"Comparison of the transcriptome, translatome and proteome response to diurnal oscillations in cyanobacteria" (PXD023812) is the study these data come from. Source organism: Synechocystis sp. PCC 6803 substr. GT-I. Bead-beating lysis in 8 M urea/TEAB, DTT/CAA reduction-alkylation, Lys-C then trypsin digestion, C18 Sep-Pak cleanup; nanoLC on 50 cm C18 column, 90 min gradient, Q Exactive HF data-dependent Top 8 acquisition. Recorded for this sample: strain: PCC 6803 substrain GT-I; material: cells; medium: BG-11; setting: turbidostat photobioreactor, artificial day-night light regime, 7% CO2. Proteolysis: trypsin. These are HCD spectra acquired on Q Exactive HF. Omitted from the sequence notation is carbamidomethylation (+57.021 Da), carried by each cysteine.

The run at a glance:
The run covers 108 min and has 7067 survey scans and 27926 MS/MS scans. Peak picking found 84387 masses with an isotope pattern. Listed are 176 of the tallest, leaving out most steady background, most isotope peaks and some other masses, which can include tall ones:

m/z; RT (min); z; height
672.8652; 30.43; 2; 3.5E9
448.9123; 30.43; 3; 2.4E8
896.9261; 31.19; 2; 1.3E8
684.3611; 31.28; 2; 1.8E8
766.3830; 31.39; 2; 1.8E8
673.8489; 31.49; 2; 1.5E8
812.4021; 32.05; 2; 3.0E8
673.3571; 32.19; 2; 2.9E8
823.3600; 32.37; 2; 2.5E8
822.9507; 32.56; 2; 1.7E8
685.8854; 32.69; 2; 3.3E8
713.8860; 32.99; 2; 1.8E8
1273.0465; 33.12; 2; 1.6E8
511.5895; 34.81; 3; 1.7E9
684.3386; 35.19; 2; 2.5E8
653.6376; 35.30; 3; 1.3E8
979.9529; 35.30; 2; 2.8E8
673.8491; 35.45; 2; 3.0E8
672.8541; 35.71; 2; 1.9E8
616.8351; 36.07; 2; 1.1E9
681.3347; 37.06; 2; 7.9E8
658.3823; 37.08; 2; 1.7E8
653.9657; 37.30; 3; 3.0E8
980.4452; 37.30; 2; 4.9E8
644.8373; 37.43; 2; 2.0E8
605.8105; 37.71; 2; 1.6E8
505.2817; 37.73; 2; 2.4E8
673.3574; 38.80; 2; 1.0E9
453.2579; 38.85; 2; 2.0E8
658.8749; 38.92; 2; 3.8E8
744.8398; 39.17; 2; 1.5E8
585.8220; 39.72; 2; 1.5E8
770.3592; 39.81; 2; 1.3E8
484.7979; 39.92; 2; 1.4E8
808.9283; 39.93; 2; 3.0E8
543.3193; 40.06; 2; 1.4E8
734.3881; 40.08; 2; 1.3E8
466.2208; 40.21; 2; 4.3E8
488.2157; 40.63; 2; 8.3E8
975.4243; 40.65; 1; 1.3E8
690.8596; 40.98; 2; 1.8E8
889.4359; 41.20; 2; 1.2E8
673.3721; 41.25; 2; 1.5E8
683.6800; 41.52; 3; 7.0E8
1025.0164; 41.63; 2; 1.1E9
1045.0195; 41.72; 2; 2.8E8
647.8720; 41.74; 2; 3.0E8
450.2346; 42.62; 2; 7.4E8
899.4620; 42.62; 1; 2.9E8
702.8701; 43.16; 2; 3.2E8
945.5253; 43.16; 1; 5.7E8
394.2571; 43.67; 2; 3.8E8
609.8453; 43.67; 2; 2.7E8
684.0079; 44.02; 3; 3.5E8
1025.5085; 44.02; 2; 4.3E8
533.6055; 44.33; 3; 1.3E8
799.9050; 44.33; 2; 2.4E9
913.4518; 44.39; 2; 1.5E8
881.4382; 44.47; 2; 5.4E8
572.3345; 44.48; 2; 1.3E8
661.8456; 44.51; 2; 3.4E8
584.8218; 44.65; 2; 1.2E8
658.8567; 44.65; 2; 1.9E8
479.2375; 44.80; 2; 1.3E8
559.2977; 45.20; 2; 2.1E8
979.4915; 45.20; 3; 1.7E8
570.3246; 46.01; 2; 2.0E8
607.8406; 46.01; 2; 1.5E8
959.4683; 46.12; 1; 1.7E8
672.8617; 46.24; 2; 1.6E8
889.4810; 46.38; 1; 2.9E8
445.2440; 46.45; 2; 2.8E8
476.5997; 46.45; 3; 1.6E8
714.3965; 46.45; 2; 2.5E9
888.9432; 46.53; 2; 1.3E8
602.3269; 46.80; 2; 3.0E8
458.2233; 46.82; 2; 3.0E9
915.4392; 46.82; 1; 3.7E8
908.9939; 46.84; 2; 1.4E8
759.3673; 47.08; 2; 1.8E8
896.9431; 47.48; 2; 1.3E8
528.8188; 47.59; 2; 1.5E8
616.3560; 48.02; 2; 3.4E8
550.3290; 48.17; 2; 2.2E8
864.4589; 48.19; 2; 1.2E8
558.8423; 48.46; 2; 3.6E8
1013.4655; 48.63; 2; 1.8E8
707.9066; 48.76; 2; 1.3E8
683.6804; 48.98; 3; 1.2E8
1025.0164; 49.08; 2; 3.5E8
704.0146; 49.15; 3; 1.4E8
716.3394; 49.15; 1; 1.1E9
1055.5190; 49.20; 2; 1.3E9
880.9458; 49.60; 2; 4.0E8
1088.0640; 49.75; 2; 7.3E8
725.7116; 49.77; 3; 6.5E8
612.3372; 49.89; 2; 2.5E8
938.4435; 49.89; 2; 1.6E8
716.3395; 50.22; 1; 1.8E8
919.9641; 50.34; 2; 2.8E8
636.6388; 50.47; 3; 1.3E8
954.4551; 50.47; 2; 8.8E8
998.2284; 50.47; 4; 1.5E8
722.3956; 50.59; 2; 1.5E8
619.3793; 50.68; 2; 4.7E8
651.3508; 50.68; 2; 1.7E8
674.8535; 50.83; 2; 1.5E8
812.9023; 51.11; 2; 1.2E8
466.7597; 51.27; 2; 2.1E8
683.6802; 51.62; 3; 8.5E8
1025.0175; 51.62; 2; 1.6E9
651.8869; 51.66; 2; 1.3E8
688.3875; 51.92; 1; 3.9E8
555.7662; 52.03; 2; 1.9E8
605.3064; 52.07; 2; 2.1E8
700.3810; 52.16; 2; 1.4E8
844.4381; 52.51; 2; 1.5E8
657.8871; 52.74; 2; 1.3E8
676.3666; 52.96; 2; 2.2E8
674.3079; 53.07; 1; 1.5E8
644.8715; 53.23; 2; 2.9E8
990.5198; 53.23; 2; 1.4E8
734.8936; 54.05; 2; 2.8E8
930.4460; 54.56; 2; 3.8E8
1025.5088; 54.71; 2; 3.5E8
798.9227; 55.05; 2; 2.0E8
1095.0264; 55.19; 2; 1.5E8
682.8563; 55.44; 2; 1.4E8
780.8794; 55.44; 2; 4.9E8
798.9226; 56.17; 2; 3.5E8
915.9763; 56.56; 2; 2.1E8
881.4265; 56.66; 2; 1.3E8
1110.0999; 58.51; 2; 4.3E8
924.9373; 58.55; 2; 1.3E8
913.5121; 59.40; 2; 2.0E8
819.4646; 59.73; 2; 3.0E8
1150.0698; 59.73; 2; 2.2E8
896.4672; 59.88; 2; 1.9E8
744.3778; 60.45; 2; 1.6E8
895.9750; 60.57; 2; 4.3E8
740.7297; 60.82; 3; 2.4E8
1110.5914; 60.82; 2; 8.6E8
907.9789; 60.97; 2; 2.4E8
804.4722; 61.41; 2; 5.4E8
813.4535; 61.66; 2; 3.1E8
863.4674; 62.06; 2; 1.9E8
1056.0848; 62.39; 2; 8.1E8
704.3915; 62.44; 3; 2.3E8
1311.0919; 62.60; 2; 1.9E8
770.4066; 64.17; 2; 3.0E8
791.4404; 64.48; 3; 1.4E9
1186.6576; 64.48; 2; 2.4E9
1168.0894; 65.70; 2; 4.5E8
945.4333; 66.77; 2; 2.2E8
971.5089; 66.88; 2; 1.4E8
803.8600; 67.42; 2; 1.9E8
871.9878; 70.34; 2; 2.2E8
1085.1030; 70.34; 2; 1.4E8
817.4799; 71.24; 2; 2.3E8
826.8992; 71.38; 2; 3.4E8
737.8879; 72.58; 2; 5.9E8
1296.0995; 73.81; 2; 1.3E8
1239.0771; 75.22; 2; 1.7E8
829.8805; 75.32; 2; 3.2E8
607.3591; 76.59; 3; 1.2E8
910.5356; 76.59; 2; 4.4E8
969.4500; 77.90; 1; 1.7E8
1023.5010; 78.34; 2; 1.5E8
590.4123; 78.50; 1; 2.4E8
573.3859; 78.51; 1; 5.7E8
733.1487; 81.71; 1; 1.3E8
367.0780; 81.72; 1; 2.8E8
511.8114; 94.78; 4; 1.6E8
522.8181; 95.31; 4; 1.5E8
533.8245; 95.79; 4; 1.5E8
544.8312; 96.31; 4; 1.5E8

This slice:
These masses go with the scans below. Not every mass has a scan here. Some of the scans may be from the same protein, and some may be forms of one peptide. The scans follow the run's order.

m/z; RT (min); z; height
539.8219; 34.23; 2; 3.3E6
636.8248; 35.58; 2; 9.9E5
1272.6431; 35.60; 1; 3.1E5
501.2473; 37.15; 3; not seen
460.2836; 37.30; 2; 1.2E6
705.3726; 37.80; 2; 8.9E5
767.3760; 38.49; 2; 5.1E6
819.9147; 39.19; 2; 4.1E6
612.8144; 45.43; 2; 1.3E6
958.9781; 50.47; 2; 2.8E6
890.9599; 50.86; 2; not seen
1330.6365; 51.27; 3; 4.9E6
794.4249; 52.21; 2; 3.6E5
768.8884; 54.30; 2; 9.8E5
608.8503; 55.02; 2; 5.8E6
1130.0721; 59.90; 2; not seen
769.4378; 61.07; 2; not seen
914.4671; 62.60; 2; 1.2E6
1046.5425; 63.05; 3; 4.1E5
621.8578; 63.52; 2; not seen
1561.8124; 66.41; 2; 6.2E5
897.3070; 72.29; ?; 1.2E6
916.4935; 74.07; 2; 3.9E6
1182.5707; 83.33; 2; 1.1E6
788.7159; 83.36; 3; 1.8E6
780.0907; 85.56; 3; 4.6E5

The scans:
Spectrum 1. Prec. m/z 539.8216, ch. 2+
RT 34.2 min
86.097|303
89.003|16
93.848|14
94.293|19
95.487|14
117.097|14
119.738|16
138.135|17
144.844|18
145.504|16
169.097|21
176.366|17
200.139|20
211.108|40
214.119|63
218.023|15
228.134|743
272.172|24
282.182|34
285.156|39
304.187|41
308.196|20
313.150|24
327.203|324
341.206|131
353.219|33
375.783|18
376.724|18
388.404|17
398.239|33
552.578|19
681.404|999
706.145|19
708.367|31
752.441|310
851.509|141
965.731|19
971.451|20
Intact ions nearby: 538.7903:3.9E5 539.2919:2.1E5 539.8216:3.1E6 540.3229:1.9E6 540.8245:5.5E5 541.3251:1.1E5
Assigned peaks: {"y2+": 272.172, "y6+": 681.404, "y6++": 341.206, "y7+": 752.441, "y7++": 376.724, "y8+": 851.509, "b2+": 228.134, "b3+": 327.203, "b4+": 398.239, "b2-NH3+": 211.108, "a2+": 200.139, "int(AP)": 169.097, "int(NV)": 214.119, "int(PAI)": 282.182, "int(NVA)": 285.156, "int(APAI)": 353.219, "Imm-L/I": 86.097}
Putative IDs:
* LNVAPAIQPR - 90%
Protein: Photosystem I P700 chlorophyll a apoprotein A1 (psaA, P29254)

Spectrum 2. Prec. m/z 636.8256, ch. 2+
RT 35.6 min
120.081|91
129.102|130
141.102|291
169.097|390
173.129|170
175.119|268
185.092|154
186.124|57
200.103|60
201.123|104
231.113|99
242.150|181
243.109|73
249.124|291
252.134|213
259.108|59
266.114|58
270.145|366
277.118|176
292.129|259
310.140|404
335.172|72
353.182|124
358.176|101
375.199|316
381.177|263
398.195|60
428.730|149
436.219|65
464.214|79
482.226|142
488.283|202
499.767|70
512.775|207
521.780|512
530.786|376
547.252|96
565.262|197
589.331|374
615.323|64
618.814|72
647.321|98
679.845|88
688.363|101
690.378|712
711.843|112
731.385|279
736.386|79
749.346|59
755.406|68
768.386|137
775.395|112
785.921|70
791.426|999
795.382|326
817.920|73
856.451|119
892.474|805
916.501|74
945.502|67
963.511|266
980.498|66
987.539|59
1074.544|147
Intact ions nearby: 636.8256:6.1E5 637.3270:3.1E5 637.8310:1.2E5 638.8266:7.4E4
Assigned peaks: {"y1+": 175.119, "y3+": 375.199, "y4+": 488.283, "y5+": 589.331, "y6+": 690.378, "y7+": 791.426, "y8+": 892.474, "y9+": 963.511, "y10++": 530.786, "b3+": 310.140, "b4+": 381.177, "b5+": 482.226, "y3-NH3+": 358.176, "y9-H2O+": 945.502, "y10-H2O++": 521.780, "b3-H2O+": 292.129, "b5-H2O+": 464.214, "b6-H2O+": 565.262, "a2+": 185.092, "a4+": 353.182, "int(PA-CO)": 141.102, "int(PA)": 169.097, "int(TPA-H2O)": 252.134, "int(TPA)": 270.145}
Putative IDs:
* [Gln->pyro-Glu]-QTPATTTTLAER - 99%
Protein: Slr1557 protein (slr1557, P74588)

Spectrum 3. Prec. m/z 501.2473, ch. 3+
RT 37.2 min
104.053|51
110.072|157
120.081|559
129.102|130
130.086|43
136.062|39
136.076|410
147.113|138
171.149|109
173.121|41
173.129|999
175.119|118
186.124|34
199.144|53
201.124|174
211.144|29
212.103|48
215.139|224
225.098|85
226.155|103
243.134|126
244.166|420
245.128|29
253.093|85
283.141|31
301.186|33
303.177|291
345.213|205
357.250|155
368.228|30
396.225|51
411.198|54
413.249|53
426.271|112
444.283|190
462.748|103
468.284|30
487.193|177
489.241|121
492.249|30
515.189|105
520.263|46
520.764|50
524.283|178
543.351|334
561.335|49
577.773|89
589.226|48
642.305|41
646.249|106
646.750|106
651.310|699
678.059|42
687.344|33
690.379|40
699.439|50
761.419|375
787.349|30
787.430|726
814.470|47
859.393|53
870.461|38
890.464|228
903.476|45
Assigned peaks: {"y1+": 175.119, "y5+": 561.335, "y6+": 690.379, "y7+": 787.430, "y8++": 462.748, "y9++": 520.263, "y10++": 577.773, "y11++": 651.310, "b2+": 201.124, "y11-H2O++": 642.305, "a2+": 173.129, "int(IT)": 215.139, "int(DH-CO)": 225.098, "int(DH)": 253.093, "int(FDDH)": 515.189, "Imm-H": 110.072, "Imm-F": 120.081, "y9++ isotope": 520.764}
Putative IDs:
* SLFDDHPEAITTR - 99%
Protein: Adenylate kinase 2 (adk2, P72641)

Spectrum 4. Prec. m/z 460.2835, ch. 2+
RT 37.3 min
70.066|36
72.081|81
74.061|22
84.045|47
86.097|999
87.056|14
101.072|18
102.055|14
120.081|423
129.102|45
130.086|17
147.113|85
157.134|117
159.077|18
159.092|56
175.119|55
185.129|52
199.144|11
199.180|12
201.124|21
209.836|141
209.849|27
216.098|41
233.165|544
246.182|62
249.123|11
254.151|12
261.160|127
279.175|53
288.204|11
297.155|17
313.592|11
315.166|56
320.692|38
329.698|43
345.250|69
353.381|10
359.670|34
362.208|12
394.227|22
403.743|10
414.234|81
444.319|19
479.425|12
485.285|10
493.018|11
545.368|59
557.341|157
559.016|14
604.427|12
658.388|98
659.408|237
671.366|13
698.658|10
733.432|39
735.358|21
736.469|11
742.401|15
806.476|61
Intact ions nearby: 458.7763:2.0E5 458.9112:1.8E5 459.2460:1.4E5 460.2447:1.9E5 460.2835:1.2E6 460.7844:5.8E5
Assigned peaks: {"y1+": 147.113, "y2+": 246.182, "y3+": 345.250, "y4+": 444.319, "y5+": 545.368, "y6+": 659.408, "y7+": 806.476, "y7++": 403.743, "b2+": 261.160, "y1-H2O+": 129.102, "y1-NH3+": 130.086, "a2+": 233.165, "int(VV)": 199.144, "int(TV)": 201.124, "int(NT)": 216.098, "int(NTV-H2O)": 297.155, "int(NTV)": 315.166, "int(NTVV)": 414.234, "Imm-V": 72.081, "Imm-T": 74.061, "Imm-L/I": 86.097, "Imm-N": 87.056, "Imm-F": 120.081}
Putative IDs:
* LFNTVVVK - 99%
Protein: Peptide chain release factor 3 (prfC, P73473)

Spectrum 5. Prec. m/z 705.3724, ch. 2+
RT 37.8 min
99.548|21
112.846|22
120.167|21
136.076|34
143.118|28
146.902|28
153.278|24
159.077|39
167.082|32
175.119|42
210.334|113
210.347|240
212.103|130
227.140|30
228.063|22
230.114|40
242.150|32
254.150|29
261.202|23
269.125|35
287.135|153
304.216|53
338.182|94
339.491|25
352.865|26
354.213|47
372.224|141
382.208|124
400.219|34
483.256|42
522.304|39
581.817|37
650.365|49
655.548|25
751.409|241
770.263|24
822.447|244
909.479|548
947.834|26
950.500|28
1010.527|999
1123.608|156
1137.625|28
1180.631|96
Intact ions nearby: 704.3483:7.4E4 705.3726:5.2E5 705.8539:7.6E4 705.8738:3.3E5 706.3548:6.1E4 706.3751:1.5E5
Assigned peaks: {"y1+": 175.119, "y2+": 338.182, "y4+": 522.304, "y5+": 650.365, "y6+": 751.409, "y7+": 822.447, "y8+": 909.479, "y9+": 1010.527, "y10+": 1123.608, "y11+": 1180.631, "b2+": 159.077, "b3+": 230.114, "b4+": 287.135, "b5+": 400.219, "y11-H2O++": 581.817, "b3-H2O+": 212.103, "b4-H2O+": 269.125, "b5-H2O+": 382.208, "b6-H2O+": 483.256, "a5+": 372.224, "int(AGL)": 242.150, "Imm-Y": 136.076}
Putative IDs:
* GTAGLTSATQALYR - 99%
Protein: beta-N-acetylhexosaminidase (bgl, P74340)

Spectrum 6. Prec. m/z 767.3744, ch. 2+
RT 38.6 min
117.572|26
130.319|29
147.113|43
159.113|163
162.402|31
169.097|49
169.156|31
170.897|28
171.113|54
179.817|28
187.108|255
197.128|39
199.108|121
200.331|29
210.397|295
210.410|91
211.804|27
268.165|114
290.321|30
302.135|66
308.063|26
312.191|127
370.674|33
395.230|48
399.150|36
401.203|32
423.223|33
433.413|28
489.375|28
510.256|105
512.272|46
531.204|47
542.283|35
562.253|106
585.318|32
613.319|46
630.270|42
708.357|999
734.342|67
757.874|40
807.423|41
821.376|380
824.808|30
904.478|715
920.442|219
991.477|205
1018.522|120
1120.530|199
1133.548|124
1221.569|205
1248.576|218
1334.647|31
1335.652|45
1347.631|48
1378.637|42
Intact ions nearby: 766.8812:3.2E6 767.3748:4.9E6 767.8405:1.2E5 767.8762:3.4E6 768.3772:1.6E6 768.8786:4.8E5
Assigned peaks: {"y1+": 147.113, "y3+": 423.223, "y4+": 510.256, "y6+": 708.357, "y7+": 807.423, "y8+": 904.478, "y9+": 1018.522, "y10+": 1133.548, "y11+": 1248.576, "y12+": 1347.631, "b2+": 187.108, "b4+": 401.203, "b6+": 630.270, "b2-H2O+": 169.097, "b3-H2O+": 268.165, "a2+": 159.113, "int(PT-CO)": 171.113, "int(PV)": 197.128, "int(PT)": 199.108, "int(SVD)": 302.135, "int(PVPT)": 395.230, "int(PTSFE)": 562.253}
Putative IDs:
* VSVDN[Deamidated]NPVPTSFEK - 98%
Protein: Photosystem I P700 chlorophyll a apoprotein A1 (psaA, P29254)

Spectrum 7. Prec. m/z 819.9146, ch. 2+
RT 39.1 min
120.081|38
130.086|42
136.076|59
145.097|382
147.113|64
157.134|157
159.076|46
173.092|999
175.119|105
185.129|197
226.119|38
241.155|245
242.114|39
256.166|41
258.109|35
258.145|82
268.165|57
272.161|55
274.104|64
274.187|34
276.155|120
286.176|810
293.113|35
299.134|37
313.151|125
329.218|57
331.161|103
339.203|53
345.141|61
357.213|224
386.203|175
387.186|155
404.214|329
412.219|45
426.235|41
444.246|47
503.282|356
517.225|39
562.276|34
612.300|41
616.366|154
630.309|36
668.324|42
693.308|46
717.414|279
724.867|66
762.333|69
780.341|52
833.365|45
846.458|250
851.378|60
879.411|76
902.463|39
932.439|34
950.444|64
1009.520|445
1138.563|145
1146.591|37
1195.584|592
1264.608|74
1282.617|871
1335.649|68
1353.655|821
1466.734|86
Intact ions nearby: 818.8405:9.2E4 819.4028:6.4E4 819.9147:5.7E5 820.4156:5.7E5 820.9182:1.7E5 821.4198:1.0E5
Assigned peaks: {"y1+": 147.113, "y2+": 276.155, "y3+": 404.214, "y4+": 503.282, "y5+": 616.366, "y6+": 717.414, "y7+": 846.458, "y8+": 1009.520, "y9+": 1138.563, "y10+": 1195.584, "y11+": 1282.617, "y12+": 1353.655, "y13+": 1466.734, "b2+": 173.092, "b3+": 286.176, "b4+": 357.213, "b5+": 444.246, "b7+": 630.309, "y1-NH3+": 130.086, "y2-H2O+": 258.145, "y3-H2O+": 386.203, "y3-NH3+": 387.186, "y11-H2O+": 1264.608, "y12-H2O+": 1335.649, "y12-H2O++": 668.324, "y13-H2O++": 724.867, "b3-H2O+": 268.165, "b4-H2O+": 339.203, "b5-H2O+": 426.235, "b7-H2O+": 612.300, "a2+": 145.097, "a4+": 329.218, "int(AI-CO)": 157.134, "int(AS)": 159.076, "int(AI)": 185.129, "int(AIA)": 256.166, "int(QE)": 258.109, "int(IAS)": 272.161, "int(SGE)": 274.104, "int(EY)": 293.113, "int(ASGE)": 345.141, "Imm-Y": 136.076}
Putative IDs:
* TAIASGEYETLVQEK - 99%
Protein: Slr1557 protein (slr1557, P74588)

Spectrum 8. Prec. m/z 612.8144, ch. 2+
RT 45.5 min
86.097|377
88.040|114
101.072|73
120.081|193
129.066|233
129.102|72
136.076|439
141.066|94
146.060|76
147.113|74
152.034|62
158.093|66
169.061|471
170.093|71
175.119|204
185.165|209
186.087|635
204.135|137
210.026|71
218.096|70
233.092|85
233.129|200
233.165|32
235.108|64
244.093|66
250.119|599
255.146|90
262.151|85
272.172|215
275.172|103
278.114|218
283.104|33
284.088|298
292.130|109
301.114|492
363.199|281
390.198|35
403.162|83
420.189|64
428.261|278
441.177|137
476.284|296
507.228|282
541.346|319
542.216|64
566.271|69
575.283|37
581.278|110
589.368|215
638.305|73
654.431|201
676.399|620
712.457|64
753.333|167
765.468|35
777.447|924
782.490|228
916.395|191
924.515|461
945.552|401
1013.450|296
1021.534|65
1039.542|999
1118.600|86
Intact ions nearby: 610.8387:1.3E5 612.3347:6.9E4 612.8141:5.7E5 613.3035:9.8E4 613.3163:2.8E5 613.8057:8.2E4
Assigned peaks: {"y1+": 175.119, "y2+": 262.151, "y3+": 363.199, "y4+": 476.284, "y5+": 589.368, "y6+": 676.399, "y7+": 777.447, "y8+": 924.515, "y9+": 1039.542, "b2+": 186.087, "b3+": 301.114, "y9-H2O+": 1021.534, "b2-NH3+": 169.061, "b3-H2O+": 283.104, "b3-NH3+": 284.088, "a2+": 158.093, "int(QD)": 244.093, "Imm-L/I": 86.097, "Imm-D": 88.040, "Imm-Q": 101.072, "Imm-F": 120.081}
Putative IDs:
* GQDFTSLITSR - 99%
Protein: Slr1721 protein (slr1721, P73852)

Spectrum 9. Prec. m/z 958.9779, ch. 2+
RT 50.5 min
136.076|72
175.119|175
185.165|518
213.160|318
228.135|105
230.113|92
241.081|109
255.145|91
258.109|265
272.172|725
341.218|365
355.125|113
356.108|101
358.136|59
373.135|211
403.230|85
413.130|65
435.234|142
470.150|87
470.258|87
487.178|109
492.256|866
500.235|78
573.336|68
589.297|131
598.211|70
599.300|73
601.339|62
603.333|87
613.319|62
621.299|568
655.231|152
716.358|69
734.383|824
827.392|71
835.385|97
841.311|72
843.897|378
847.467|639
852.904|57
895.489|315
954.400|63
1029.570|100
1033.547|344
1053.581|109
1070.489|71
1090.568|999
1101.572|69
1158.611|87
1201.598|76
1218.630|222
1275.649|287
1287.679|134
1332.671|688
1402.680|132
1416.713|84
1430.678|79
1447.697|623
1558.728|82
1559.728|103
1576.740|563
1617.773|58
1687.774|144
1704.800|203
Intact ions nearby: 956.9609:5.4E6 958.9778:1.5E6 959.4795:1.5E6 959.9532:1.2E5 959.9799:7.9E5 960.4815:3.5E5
Assigned peaks: {"y1+": 175.119, "y2+": 272.172, "y3+": 435.234, "y4+": 492.256, "y5+": 621.299, "y6+": 734.383, "y7+": 847.467, "y8+": 1033.547, "y9+": 1090.568, "y10+": 1218.630, "y11+": 1275.649, "y12+": 1332.671, "y13+": 1447.697, "y14+": 1576.740, "y15+": 1704.800, "y15++": 852.904, "b2+": 213.160, "b3+": 341.218, "b4+": 470.258, "b8+": 827.392, "b10+": 1070.489, "y2-NH3+": 255.145, "y10-NH3+": 1201.598, "y13-NH3+": 1430.678, "y14-H2O+": 1558.728, "y15-NH3+": 1687.774, "y15-H2O++": 843.897, "a2+": 185.165, "int(VQ)": 228.135, "int(QE-CO)": 230.113, "int(QE)": 258.109, "int(QED-H2O)": 355.125, "int(DGGQ)": 358.136, "int(QED)": 373.135, "Imm-Y": 136.076, "y14-H2O+ isotope": 1559.728}
Putative IDs:
* LVQEDGGQGWILEGYPR - 99%
Protein: Adenylate kinase 2 (adk2, P72641)

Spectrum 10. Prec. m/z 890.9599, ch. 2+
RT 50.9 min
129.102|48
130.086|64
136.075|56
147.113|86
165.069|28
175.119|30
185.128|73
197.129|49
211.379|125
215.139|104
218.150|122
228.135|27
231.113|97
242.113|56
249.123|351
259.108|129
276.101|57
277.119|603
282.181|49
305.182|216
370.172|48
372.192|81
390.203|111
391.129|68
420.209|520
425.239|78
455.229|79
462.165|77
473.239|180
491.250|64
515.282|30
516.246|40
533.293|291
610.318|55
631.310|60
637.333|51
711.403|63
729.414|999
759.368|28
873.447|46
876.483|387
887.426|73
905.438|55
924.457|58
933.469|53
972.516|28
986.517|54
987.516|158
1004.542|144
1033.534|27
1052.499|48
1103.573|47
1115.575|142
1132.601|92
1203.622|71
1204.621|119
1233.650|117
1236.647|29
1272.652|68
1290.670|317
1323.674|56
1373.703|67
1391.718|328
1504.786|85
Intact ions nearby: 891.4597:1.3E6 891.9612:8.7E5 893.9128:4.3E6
Assigned peaks: {"y1+": 147.113, "y2+": 218.150, "y3+": 305.182, "y4+": 420.209, "y5+": 533.293, "y7+": 729.414, "y8+": 876.483, "y9+": 1004.542, "y10+": 1132.601, "y11+": 1233.650, "y12+": 1290.670, "y13+": 1391.718, "b2+": 277.119, "b3+": 390.203, "b4+": 491.250, "b8+": 905.438, "b9+": 1052.499, "y1-H2O+": 129.102, "y1-NH3+": 130.086, "y5-H2O+": 515.282, "y7-H2O+": 711.403, "y9-NH3+": 987.516, "y10-NH3+": 1115.575, "y12-H2O+": 1272.652, "y13-H2O+": 1373.703, "b2-H2O+": 259.108, "b3-H2O+": 372.192, "b4-H2O+": 473.239, "b6-H2O+": 631.310, "b7-H2O+": 759.368, "b8-H2O+": 887.426, "a2+": 249.123, "int(PV)": 197.129, "int(IT)": 215.139, "int(PVLN[Deamidated])": 425.239}
Putative IDs:
* EFITGTQQFPVLN[Deamidated]SAK - 99%
Protein: beta-N-acetylhexosaminidase (bgl, P74340)

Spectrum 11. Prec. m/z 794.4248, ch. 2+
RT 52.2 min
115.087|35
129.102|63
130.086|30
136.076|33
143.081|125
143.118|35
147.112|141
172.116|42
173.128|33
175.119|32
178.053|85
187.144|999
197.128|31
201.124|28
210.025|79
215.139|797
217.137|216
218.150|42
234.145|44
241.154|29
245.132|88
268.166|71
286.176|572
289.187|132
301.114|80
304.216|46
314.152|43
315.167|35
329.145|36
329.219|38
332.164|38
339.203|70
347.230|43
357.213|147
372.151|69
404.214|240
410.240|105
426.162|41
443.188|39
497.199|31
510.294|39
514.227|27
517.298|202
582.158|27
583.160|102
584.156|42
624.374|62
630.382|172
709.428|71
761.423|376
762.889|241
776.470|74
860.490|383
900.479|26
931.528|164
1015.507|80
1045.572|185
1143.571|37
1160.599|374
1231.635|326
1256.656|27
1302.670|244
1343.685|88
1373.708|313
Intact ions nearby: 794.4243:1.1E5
Assigned peaks: {"y1+": 147.112, "y2+": 218.150, "y3+": 289.187, "y4+": 404.214, "y5+": 517.298, "y6+": 630.382, "y7+": 761.423, "y8+": 860.490, "y9+": 931.528, "y10+": 1045.572, "y11+": 1160.599, "y12+": 1231.635, "y13+": 1302.670, "y14+": 1373.708, "b2+": 215.139, "b3+": 286.176, "b4+": 357.213, "y1-H2O+": 129.102, "y1-NH3+": 130.086, "y2-NH3+": 201.124, "y11-NH3+": 1143.571, "b2-H2O+": 197.128, "b3-H2O+": 268.166, "b4-H2O+": 339.203, "b5-H2O+": 410.240, "a2+": 187.144, "a4+": 329.219, "int(AA-CO)": 115.087, "int(AA)": 143.081, "int(ADN)": 301.114, "int(AAAD)": 329.145, "int(AADN)": 372.151}
Putative IDs:
* TLAAADNAVMLIDAAK - 99%
Protein: Peptide chain release factor 3 (prfC, P73473)
Probable co-eluting peptide: MLSLQDNYLYLSK, charge 2, m/z 794.41; its peaks: y2+ 234.145, b2+ 245.132, b3+ 332.164, y3+ 347.230, y4+ 510.294, y7+ 900.479, y8+ 1015.507, y10+ 1256.656, y11+ 1343.685

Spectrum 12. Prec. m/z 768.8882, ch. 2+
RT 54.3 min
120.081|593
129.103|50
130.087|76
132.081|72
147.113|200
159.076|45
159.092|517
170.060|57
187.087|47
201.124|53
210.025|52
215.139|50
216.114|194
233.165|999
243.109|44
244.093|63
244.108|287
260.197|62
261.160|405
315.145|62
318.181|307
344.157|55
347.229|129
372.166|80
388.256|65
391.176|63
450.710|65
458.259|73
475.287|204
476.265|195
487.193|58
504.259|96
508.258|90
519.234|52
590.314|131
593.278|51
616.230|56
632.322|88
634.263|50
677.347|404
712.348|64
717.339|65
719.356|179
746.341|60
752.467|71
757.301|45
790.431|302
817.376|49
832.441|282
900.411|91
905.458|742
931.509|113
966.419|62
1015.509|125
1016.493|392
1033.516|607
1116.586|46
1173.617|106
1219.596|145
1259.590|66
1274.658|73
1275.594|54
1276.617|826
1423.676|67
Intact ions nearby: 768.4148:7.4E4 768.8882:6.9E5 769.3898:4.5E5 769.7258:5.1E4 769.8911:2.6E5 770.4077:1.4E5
Assigned peaks: {"y1+": 147.113, "y2+": 260.197, "y3+": 347.229, "y4+": 475.287, "y5+": 590.314, "y6+": 677.347, "y7+": 790.431, "y8+": 905.458, "y9+": 1033.516, "y10+": 1219.596, "y11+": 1276.617, "y12+": 1423.676, "y12++": 712.348, "b2+": 261.160, "b3+": 318.181, "b4+": 504.259, "b5+": 632.322, "y1-H2O+": 129.103, "y1-NH3+": 130.087, "y4-NH3+": 458.259, "y9-H2O+": 1015.509, "y9-NH3+": 1016.493, "y9-H2O++": 508.258, "a2+": 233.165, "a4+": 476.265, "int(LS)": 201.124, "int(GW-CO)": 216.114, "int(QD)": 244.093, "int(GW)": 244.108, "int(WQ)": 315.145, "int(GWQ)": 372.166, "int(FGW)": 391.176, "int(GWQD)": 487.193, "int(FGWQ)": 519.234, "Imm-F": 120.081, "Imm-W": 159.092}
Putative IDs:
* LFGWQDLSDQSIK - 99%
Protein: beta-N-acetylhexosaminidase (bgl, P74340)

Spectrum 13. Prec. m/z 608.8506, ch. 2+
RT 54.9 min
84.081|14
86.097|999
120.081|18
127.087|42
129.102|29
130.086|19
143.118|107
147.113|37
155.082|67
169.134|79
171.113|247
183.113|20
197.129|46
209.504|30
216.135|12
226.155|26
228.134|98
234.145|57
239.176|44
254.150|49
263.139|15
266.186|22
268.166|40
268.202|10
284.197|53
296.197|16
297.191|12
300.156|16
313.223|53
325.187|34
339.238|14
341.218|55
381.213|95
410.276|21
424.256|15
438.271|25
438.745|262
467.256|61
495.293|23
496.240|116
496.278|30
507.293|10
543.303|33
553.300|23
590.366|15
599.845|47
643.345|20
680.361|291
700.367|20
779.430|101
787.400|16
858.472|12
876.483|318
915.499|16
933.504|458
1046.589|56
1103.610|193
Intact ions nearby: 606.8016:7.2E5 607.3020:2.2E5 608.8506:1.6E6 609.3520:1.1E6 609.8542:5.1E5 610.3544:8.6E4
Assigned peaks: {"y1+": 147.113, "y2+": 234.145, "y3+": 381.213, "y4+": 496.240, "y6+": 680.361, "y7+": 779.430, "y8+": 876.483, "y8++": 438.745, "y9+": 933.504, "y9++": 467.256, "y10+": 1046.589, "y11+": 1103.610, "b2+": 171.113, "b3+": 284.197, "b4+": 341.218, "b5+": 438.271, "y1-H2O+": 129.102, "y1-NH3+": 130.086, "y2-H2O+": 216.135, "y8-H2O+": 858.472, "y9-H2O+": 915.499, "y11-H2O++": 543.303, "b3-H2O+": 266.186, "b7-H2O+": 590.366, "a2+": 143.118, "a4+": 313.223, "a5+": 410.276, "p-H2O++": 599.845, "int(GP-CO)": 127.087, "int(GP)": 155.082, "int(PV-CO)": 169.134, "int(PV)": 197.129, "int(GLG)": 228.134, "int(GPV)": 254.150, "int(LGP)": 268.166, "int(ALD)": 300.156, "int(GLGP)": 325.187, "int(PVALD)": 496.278, "int(PVALDF)": 643.345, "Imm-K-NH3": 84.081, "Imm-L/I": 86.097, "Imm-F": 120.081}
Putative IDs:
* IGLGPVALDFSK - 99%
Protein: Sll0272 protein (sll0272, P74394)

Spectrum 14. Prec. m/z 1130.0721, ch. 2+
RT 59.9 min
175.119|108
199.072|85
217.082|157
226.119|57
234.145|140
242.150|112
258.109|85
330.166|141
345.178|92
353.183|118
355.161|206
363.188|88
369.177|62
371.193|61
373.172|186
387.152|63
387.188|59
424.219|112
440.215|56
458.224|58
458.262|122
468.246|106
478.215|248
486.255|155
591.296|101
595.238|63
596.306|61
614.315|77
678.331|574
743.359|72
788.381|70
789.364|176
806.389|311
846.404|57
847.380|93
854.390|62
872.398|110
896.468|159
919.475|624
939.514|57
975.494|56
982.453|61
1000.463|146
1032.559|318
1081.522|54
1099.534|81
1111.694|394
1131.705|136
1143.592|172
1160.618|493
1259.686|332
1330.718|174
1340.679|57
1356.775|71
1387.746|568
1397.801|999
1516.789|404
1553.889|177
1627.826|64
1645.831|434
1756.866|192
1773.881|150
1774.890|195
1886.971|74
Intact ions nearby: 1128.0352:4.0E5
Assigned peaks: {"y2+": 234.145, "y3+": 363.188, "y4+": 478.215, "y5+": 591.296, "y6+": 678.331, "y7+": 806.389, "y8+": 919.475, "y9+": 1032.559, "y10+": 1160.618, "y11+": 1259.686, "y12+": 1330.718, "y13+": 1387.746, "y14+": 1516.789, "y15+": 1645.831, "y16+": 1773.881, "y17+": 1886.971, "b4+": 373.172, "b5+": 486.255, "b6+": 614.315, "b7+": 743.359, "b8+": 872.398, "b10+": 1000.463, "b11+": 1099.534, "b13+": 1340.679, "y3-H2O+": 345.178, "y7-H2O+": 788.381, "y7-NH3+": 789.364, "y10-NH3+": 1143.592, "y15-H2O+": 1627.826, "y16-NH3+": 1756.866, "b3-H2O+": 226.119, "b4-H2O+": 355.161, "b5-H2O+": 468.246, "b6-H2O+": 596.306, "b8-H2O+": 854.390, "b10-H2O+": 982.453, "b11-H2O+": 1081.522, "a5+": 458.262, "int(SE-H2O)": 199.072, "int(SE)": 217.082, "int(LQ)": 242.150, "int(QE)": 258.109, "int(SEL)": 330.166, "int(ELQ-H2O)": 353.183, "int(ELQ)": 371.193, "int(QEE)": 387.152, "int(SELQ)": 458.224, "y16+ isotope": 1774.890}
Putative IDs:
* GVSELQEEGAVQILQSLDESK - 99%
Protein: Peptide chain release factor 3 (prfC, P73473)

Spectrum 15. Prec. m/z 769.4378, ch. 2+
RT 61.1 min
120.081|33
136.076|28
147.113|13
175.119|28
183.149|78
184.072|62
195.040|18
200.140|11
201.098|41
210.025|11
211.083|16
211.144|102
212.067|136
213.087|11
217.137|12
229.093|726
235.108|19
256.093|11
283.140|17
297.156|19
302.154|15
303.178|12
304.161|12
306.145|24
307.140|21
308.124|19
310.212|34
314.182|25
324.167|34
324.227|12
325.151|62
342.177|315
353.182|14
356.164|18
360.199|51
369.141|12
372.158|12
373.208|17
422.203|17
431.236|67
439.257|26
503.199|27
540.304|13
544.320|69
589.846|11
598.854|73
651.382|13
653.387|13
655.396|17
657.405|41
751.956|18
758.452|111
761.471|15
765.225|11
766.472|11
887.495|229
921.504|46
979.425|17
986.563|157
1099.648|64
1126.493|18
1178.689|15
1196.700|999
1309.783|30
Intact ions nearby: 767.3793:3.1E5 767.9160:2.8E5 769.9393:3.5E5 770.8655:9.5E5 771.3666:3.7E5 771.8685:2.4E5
Assigned peaks: {"y1+": 175.119, "y3+": 303.178, "y4+": 360.199, "y5+": 431.236, "y6+": 544.320, "y7+": 657.405, "y8+": 758.452, "y9+": 887.495, "y10+": 986.563, "y11+": 1099.648, "y12+": 1196.700, "y12++": 598.854, "y13+": 1309.783, "y13++": 655.396, "b2+": 229.093, "b3+": 342.177, "b6+": 651.382, "y12-H2O++": 589.846, "b2-H2O+": 211.083, "b2-NH3+": 212.067, "b3-H2O+": 324.167, "b3-NH3+": 325.151, "b4-NH3+": 422.203, "a2+": 201.098, "a3+": 314.182, "int(LP-CO)": 183.149, "int(LP)": 211.144, "int(PLV)": 310.212, "int(LPL)": 324.227, "int(PLVE)": 439.257, "int(PLVET)": 540.304, "int(PLVETL)": 653.387}
Putative IDs:
* NNLPLVETLLAGGAR - 99%
Protein: Erythroid ankyrin (ank, P72763)

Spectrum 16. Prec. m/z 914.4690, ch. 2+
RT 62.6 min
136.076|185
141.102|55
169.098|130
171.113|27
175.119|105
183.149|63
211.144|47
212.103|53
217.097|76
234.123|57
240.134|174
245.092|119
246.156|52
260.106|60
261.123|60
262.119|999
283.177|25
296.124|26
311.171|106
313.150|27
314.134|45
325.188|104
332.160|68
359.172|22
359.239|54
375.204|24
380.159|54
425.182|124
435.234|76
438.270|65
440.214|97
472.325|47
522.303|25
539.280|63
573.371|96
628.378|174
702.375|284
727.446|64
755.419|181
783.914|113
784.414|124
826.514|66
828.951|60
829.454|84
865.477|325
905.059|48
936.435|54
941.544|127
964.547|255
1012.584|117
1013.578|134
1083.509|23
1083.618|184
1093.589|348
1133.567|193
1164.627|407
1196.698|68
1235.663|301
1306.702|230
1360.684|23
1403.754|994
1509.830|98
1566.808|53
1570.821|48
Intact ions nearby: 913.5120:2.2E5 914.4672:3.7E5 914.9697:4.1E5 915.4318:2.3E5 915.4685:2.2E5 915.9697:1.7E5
Assigned peaks: {"y1+": 175.119, "y2+": 246.156, "y3+": 359.239, "y4+": 472.325, "y5+": 573.371, "y7+": 865.477, "y8+": 964.547, "y9+": 1093.589, "y10+": 1164.627, "y11+": 1235.663, "y12+": 1306.702, "y13+": 1403.754, "y13++": 702.375, "y14+": 1566.808, "y14++": 783.914, "b2+": 262.119, "b3+": 425.182, "b2-NH3+": 245.092, "a2+": 234.123, "int(PA-CO)": 141.102, "int(PA)": 169.098, "int(PAA)": 240.134, "int(YP)": 261.123, "int(PAAA)": 311.171, "int(YPA)": 332.160, "int(PAAAE)": 440.214, "int(PAAAEV)": 539.280, "Imm-Y": 136.076, "y14++ isotope": 784.414}
Putative IDs:
* FNYPAAAEVYETLLAR - 99%
Protein: Slr1196 protein (slr1196, P73344)

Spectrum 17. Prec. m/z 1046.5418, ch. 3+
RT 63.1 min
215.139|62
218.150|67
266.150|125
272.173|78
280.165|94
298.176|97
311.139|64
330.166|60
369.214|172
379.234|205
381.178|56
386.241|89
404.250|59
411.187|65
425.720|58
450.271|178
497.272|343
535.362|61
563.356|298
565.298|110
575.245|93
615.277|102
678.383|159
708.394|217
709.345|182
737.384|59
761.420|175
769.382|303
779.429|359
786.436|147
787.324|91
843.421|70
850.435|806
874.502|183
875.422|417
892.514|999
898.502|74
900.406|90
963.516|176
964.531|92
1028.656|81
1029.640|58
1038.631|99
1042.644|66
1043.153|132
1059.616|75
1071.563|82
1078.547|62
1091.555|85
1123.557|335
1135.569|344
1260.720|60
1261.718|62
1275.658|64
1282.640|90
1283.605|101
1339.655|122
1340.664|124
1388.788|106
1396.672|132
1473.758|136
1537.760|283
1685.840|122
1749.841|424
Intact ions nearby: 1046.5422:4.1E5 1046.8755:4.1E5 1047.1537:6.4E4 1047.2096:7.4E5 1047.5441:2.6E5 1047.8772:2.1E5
Assigned peaks: {"y2+": 218.150, "y4+": 404.250, "y8+": 850.435, "y8++": 425.720, "y9+": 963.516, "y10+": 1078.547, "y11+": 1135.569, "y12+": 1282.640, "y13+": 1339.655, "y15+": 1537.760, "y15++": 769.382, "y17+": 1749.841, "y17++": 875.422, "y22++": 1123.557, "b2+": 215.139, "b3+": 330.166, "b7+": 708.394, "b8+": 779.429, "b9+": 892.514, "b13+": 1260.720, "b14+": 1388.788, "y4-H2O+": 386.241, "y8-CH4SO+": 786.436, "y11-CH4SO+": 1071.563, "y13-CH4SO+": 1275.658, "y15-CH4SO+": 1473.758, "y15-CH4SO++": 737.384, "y17-CH4SO+": 1685.840, "y17-CH4SO++": 843.421, "y22-CH4SO++": 1091.555, "b8-H2O+": 761.420, "b9-H2O+": 874.502, "int(PPA)": 266.150, "int(IPS-H2O)": 280.165, "int(IPS)": 298.176, "int(AIPS)": 369.214, "int(PPAI)": 379.234, "int(DPPA)": 381.178, "int(PDPT)": 411.187, "int(PPAIA)": 450.271, "int(PSLAQ)": 497.272, "int(PPAIAI)": 563.356, "int(PTGFGD)": 575.245, "int(PDPTGF)": 615.277, "b13+ isotope": 1261.718, "y13+ isotope": 1340.664}
Putative IDs:
* TIDPPAIAIPSLAQPDPTGFGDIPTTM[Oxidation]SVAK - 98%
Protein: Slr1557 protein (slr1557, P74588)

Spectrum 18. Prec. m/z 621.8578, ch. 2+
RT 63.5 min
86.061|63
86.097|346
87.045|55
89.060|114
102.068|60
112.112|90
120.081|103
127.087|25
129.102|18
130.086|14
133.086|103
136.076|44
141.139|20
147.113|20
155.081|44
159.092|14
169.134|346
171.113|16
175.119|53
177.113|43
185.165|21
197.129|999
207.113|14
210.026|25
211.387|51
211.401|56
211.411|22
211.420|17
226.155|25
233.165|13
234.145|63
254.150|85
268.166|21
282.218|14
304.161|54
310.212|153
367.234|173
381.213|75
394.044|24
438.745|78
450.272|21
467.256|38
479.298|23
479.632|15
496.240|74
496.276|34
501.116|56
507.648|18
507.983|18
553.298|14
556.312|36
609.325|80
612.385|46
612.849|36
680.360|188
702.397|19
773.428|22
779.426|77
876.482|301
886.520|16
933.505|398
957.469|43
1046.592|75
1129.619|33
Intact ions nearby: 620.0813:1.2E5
Relative to scan 13, the neutral mass is about 26.01 Da heavier. Recurring here: that scan's y4+, y6+, y7+, y8+, y8++, y9+, y9++ and y10+. Shifted by that mass: that scan's b2+ to 197.129, b3+ to 310.212, b4+ to 367.234.
Assigned peaks: {"y1+": 147.113, "y2+": 234.145, "y3+": 381.213, "y4+": 496.240, "y5+": 609.325, "y6+": 680.360, "y7+": 779.426, "y8+": 876.482, "y8++": 438.745, "y9+": 933.505, "y9++": 467.256, "y10+": 1046.592, "b2+": 197.129, "b3+": 310.212, "b4+": 367.234, "y1-H2O+": 129.102, "y1-NH3+": 130.086, "a1+": 112.112, "a2+": 169.134, "a3+": 282.218, "p-H2O++": 612.849, "int(GP-CO)": 127.087, "int(GP)": 155.081, "int(GL)": 171.113, "int(GPV)": 254.150, "int(LGP)": 268.166, "int(PVALD)": 496.276, "Imm-L/I": 86.097, "Imm-F": 120.081}
Putative IDs:
* [Delta:H(2)C(2)]-IGLGPVALDFSK - 85%
Protein: Sll0272 protein (sll0272, P74394)

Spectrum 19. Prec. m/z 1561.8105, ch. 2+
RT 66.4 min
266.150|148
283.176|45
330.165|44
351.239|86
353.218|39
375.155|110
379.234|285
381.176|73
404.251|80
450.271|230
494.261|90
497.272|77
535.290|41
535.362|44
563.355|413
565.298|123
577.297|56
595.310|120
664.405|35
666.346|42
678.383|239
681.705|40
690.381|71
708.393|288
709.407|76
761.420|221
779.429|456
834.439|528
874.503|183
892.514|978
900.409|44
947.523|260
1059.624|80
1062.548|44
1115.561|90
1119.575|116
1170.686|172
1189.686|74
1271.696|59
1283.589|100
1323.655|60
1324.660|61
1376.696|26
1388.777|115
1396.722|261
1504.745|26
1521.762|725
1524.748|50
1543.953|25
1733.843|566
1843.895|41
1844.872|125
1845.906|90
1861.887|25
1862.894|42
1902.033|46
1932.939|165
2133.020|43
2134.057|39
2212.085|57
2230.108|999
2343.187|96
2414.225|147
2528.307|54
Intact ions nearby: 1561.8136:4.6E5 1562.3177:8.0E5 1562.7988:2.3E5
Assigned peaks: {"y4+": 404.251, "y5+": 535.290, "y8+": 834.439, "y9+": 947.523, "y10+": 1062.548, "y11+": 1119.575, "y13+": 1323.655, "y15+": 1521.762, "y17+": 1733.843, "y18+": 1861.887, "y19+": 1932.939, "y22+": 2230.108, "y22++": 1115.561, "y23+": 2343.187, "y24+": 2414.225, "y28++": 1396.722, "b3+": 330.165, "b6+": 595.310, "b7+": 708.393, "b8+": 779.429, "b9+": 892.514, "b12+": 1189.686, "b14+": 1388.777, "y15-NH3+": 1504.745, "y18-H2O+": 1843.895, "y18-NH3+": 1844.872, "y22-H2O+": 2212.085, "b6-H2O+": 577.297, "b7-H2O+": 690.381, "b8-H2O+": 761.420, "b9-H2O+": 874.503, "int(PPA)": 266.150, "int(PAIA)": 353.218, "int(PPAI)": 379.234, "int(DPPA)": 381.176, "int(PPAIA)": 450.271, "int(PSLAQ)": 497.272, "int(PPAIAI)": 563.355, "y13+ isotope": 1324.660, "y18+ isotope": 1862.894}
Putative IDs:
* TIDPPAIAIPSLAQPDPTGFGDIPTTMSVAK with an M+1 precursor - 99%
Protein: Slr1557 protein (slr1557, P74588)

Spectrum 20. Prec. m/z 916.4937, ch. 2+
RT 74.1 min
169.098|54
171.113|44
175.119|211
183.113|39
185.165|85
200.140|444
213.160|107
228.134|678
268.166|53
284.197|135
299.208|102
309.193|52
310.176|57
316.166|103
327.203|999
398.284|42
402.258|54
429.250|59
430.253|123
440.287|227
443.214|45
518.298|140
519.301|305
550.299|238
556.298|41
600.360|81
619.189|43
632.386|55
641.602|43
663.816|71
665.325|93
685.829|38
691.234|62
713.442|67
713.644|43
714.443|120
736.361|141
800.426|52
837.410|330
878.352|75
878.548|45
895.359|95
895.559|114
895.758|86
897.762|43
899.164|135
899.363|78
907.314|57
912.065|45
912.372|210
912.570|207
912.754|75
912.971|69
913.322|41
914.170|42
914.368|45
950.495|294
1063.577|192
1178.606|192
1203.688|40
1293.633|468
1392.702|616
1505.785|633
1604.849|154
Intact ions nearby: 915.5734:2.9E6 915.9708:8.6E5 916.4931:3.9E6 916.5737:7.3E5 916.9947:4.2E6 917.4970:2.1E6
Assigned peaks: {"y1+": 175.119, "y4+": 550.299, "y5+": 665.325, "y6+": 736.361, "y7+": 837.410, "y8+": 950.495, "y9+": 1063.577, "y10+": 1178.606, "y11+": 1293.633, "y12+": 1392.702, "y13+": 1505.785, "y14+": 1604.849, "b2+": 228.134, "b3+": 327.203, "b4+": 440.287, "b3-H2O+": 309.193, "b3-NH3+": 310.176, "a2+": 200.140, "a3+": 299.208, "int(LV-CO)": 185.165, "int(LV)": 213.160, "int(IVDD)": 443.214}
Putative IDs:
* NLVIVDDLLTADFLDR - 99%
Protein: beta-N-acetylhexosaminidase (bgl, P74340)

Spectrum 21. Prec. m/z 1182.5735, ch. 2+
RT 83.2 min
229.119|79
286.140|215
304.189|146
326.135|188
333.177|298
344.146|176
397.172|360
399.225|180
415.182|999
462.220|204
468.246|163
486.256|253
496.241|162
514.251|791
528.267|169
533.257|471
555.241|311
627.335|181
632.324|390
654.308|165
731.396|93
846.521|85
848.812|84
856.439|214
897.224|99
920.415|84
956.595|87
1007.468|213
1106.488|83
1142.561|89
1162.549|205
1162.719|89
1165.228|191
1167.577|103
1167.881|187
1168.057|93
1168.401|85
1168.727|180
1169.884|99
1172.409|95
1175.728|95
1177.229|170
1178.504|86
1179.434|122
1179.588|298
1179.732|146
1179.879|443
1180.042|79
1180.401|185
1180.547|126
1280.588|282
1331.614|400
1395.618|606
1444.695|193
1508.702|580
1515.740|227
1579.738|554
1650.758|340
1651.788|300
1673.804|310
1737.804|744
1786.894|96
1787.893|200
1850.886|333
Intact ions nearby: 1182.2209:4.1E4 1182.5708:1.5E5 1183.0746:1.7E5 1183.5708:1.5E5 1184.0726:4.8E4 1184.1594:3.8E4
Assigned peaks: {"y3+": 333.177, "y4+": 462.220, "y5+": 533.257, "y6+": 632.324, "y7+": 731.396, "y9+": 1007.468, "y11+": 1280.588, "y12+": 1395.618, "y13+": 1508.702, "y14+": 1579.738, "y15+": 1650.758, "y16+": 1737.804, "y17+": 1850.886, "b2+": 229.119, "b3+": 344.146, "b4+": 415.182, "b5+": 514.251, "b6+": 627.335, "b9+": 856.439, "y12-CH4SO+": 1331.614, "y13-CH4SO+": 1444.695, "y14-CH4SO+": 1515.740, "y16-CH4SO+": 1673.804, "y17-CH4SO+": 1786.894, "b3-H2O+": 326.135, "b4-H2O+": 397.172, "b5-H2O+": 496.241, "a5+": 486.256, "int(VDA)": 286.140, "int(DAVI)": 399.225, "y17-CH4SO+ isotope": 1787.893}
Putative IDs:
* EVDAVISAAIDCIM[Oxidation]EVVAEGEK - 99%
Protein: DNA-binding protein HU (hup, P73418)

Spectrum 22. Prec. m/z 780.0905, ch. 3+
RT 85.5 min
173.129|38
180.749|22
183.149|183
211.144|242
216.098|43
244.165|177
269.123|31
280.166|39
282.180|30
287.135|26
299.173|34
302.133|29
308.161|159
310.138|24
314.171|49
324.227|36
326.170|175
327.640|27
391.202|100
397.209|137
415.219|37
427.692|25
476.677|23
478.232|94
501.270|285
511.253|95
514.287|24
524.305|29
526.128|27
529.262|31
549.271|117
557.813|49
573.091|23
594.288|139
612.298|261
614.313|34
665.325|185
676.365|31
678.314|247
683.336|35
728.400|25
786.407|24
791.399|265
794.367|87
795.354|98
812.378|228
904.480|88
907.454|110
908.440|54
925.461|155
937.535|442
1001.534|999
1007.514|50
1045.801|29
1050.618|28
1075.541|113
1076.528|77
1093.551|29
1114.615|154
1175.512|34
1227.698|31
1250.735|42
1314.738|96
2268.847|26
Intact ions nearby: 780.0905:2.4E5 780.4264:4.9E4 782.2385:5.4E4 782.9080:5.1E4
Assigned peaks: {"y2+": 244.165, "y3+": 391.202, "y4+": 478.232, "y5+": 549.271, "y6+": 678.314, "y7+": 791.399, "y8+": 904.480, "y9+": 1001.534, "y9++": 501.270, "y10+": 1114.615, "y10++": 557.813, "y11+": 1227.698, "y12+": 1314.738, "b3+": 326.170, "b4+": 397.209, "b5+": 511.253, "b6+": 612.298, "b7+": 683.336, "b8+": 812.378, "b9+": 925.461, "y6-CH4SO+": 614.313, "y9-CH4SO+": 937.535, "y10-CH4SO+": 1050.618, "y12-CH4SO+": 1250.735, "b3-H2O+": 308.161, "b6-H2O+": 594.288, "b7-H2O+": 665.325, "b8-H2O+": 794.367, "b8-NH3+": 795.354, "b9-H2O+": 907.454, "b9-NH3+": 908.440, "b10-NH3+": 1007.514, "b11-H2O+": 1093.551, "int(LP-CO)": 183.149, "int(LP)": 211.144, "int(NT)": 216.098, "int(ANT-H2O)": 269.123, "int(ANT)": 287.135, "int(LAN)": 299.173, "int(TAE)": 302.133, "int(AEL)": 314.171, "int(ILP)": 324.227, "int(TAEL)": 415.219, "int(PLIEA)": 524.305}
Putative IDs:
* [Gln->pyro-Glu]-QTLANTAELVSILPLIEASM[Oxidation]PK - 99%
Protein: Slr1557 protein (slr1557, P74588)

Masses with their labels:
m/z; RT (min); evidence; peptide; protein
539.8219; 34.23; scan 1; LNVAPAIQPR; psaA
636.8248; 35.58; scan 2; [Gln->pyro-Glu]-QTPATTTTLAER; Slr1557 protein (P74588)
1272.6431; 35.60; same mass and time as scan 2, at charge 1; [Gln->pyro-Glu]-QTPATTTTLAER; Slr1557 protein (P74588)
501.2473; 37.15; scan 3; SLFDDHPEAITTR; adk2
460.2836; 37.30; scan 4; LFNTVVVK; prfC
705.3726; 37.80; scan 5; GTAGLTSATQALYR; bgl
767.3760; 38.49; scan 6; VSVDN[Deamidated]NPVPTSFEK; psaA
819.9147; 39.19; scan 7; TAIASGEYETLVQEK; Slr1557 protein (P74588)
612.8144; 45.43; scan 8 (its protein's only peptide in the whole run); GQDFTSLITSR; Slr1721 protein (P73852) (rests on one peptide)
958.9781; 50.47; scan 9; LVQEDGGQGWILEGYPR; adk2
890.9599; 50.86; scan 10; EFITGTQQFPVLN[Deamidated]SAK; bgl
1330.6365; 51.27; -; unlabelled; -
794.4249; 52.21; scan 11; TLAAADNAVMLIDAAK; prfC
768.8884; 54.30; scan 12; LFGWQDLSDQSIK; bgl
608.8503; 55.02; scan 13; IGLGPVALDFSK; Sll0272 protein (P74394)
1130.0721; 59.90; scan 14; GVSELQEEGAVQILQSLDESK; prfC
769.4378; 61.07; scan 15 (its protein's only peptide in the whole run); NNLPLVETLLAGGAR; ank (rests on one peptide)
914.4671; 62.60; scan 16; FNYPAAAEVYETLLAR; Slr1196 protein (P73344)
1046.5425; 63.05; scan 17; TIDPPAIAIPSLAQPDPTGFGDIPTTM[Oxidation]SVAK; Slr1557 protein (P74588)
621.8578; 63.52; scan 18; [Delta:H(2)C(2)]-IGLGPVALDFSK; Sll0272 protein (P74394)
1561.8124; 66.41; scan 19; TIDPPAIAIPSLAQPDPTGFGDIPTTMSVAK with an M+1 precursor; Slr1557 protein (P74588)
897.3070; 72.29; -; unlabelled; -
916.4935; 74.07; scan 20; NLVIVDDLLTADFLDR; bgl
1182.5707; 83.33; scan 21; EVDAVISAAIDCIM[Oxidation]EVVAEGEK; hup
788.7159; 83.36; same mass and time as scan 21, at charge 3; EVDAVISAAIDCIM[Oxidation]EVVAEGEK; hup
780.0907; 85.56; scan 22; [Gln->pyro-Glu]-QTLANTAELVSILPLIEASM[Oxidation]PK; Slr1557 protein (P74588)

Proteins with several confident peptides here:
- Scans 1 and 6: 2 peptides of Photosystem I P700 chlorophyll a apoprotein A1 (psaA, P29254). These scans cover residues 14-27 and 707-716 of its 751 residues.
- Scans 2, 7, 17, 19 and 22: 4 peptides of Slr1557 protein (slr1557, P74588). These scans cover residues 24-35, 49-63, 151-181 and 260-281 of its 369 residues.
- Scans 3 and 9: 2 peptides of Adenylate kinase 2 (adk2, P72641). These scans cover residues 72-88 and 128-140 of its 181 residues.
- Scans 4, 11 and 14: 3 peptides of Peptide chain release factor 3 (prfC, P73473). These scans cover residues 115-130, 429-449 and 503-510 of its 547 residues.
- Scans 5, 10, 12 and 20: 4 peptides of beta-N-acetylhexosaminidase (bgl, P74340). These scans cover residues 175-190, 392-407, 453-466 and 520-532 of its 538 residues.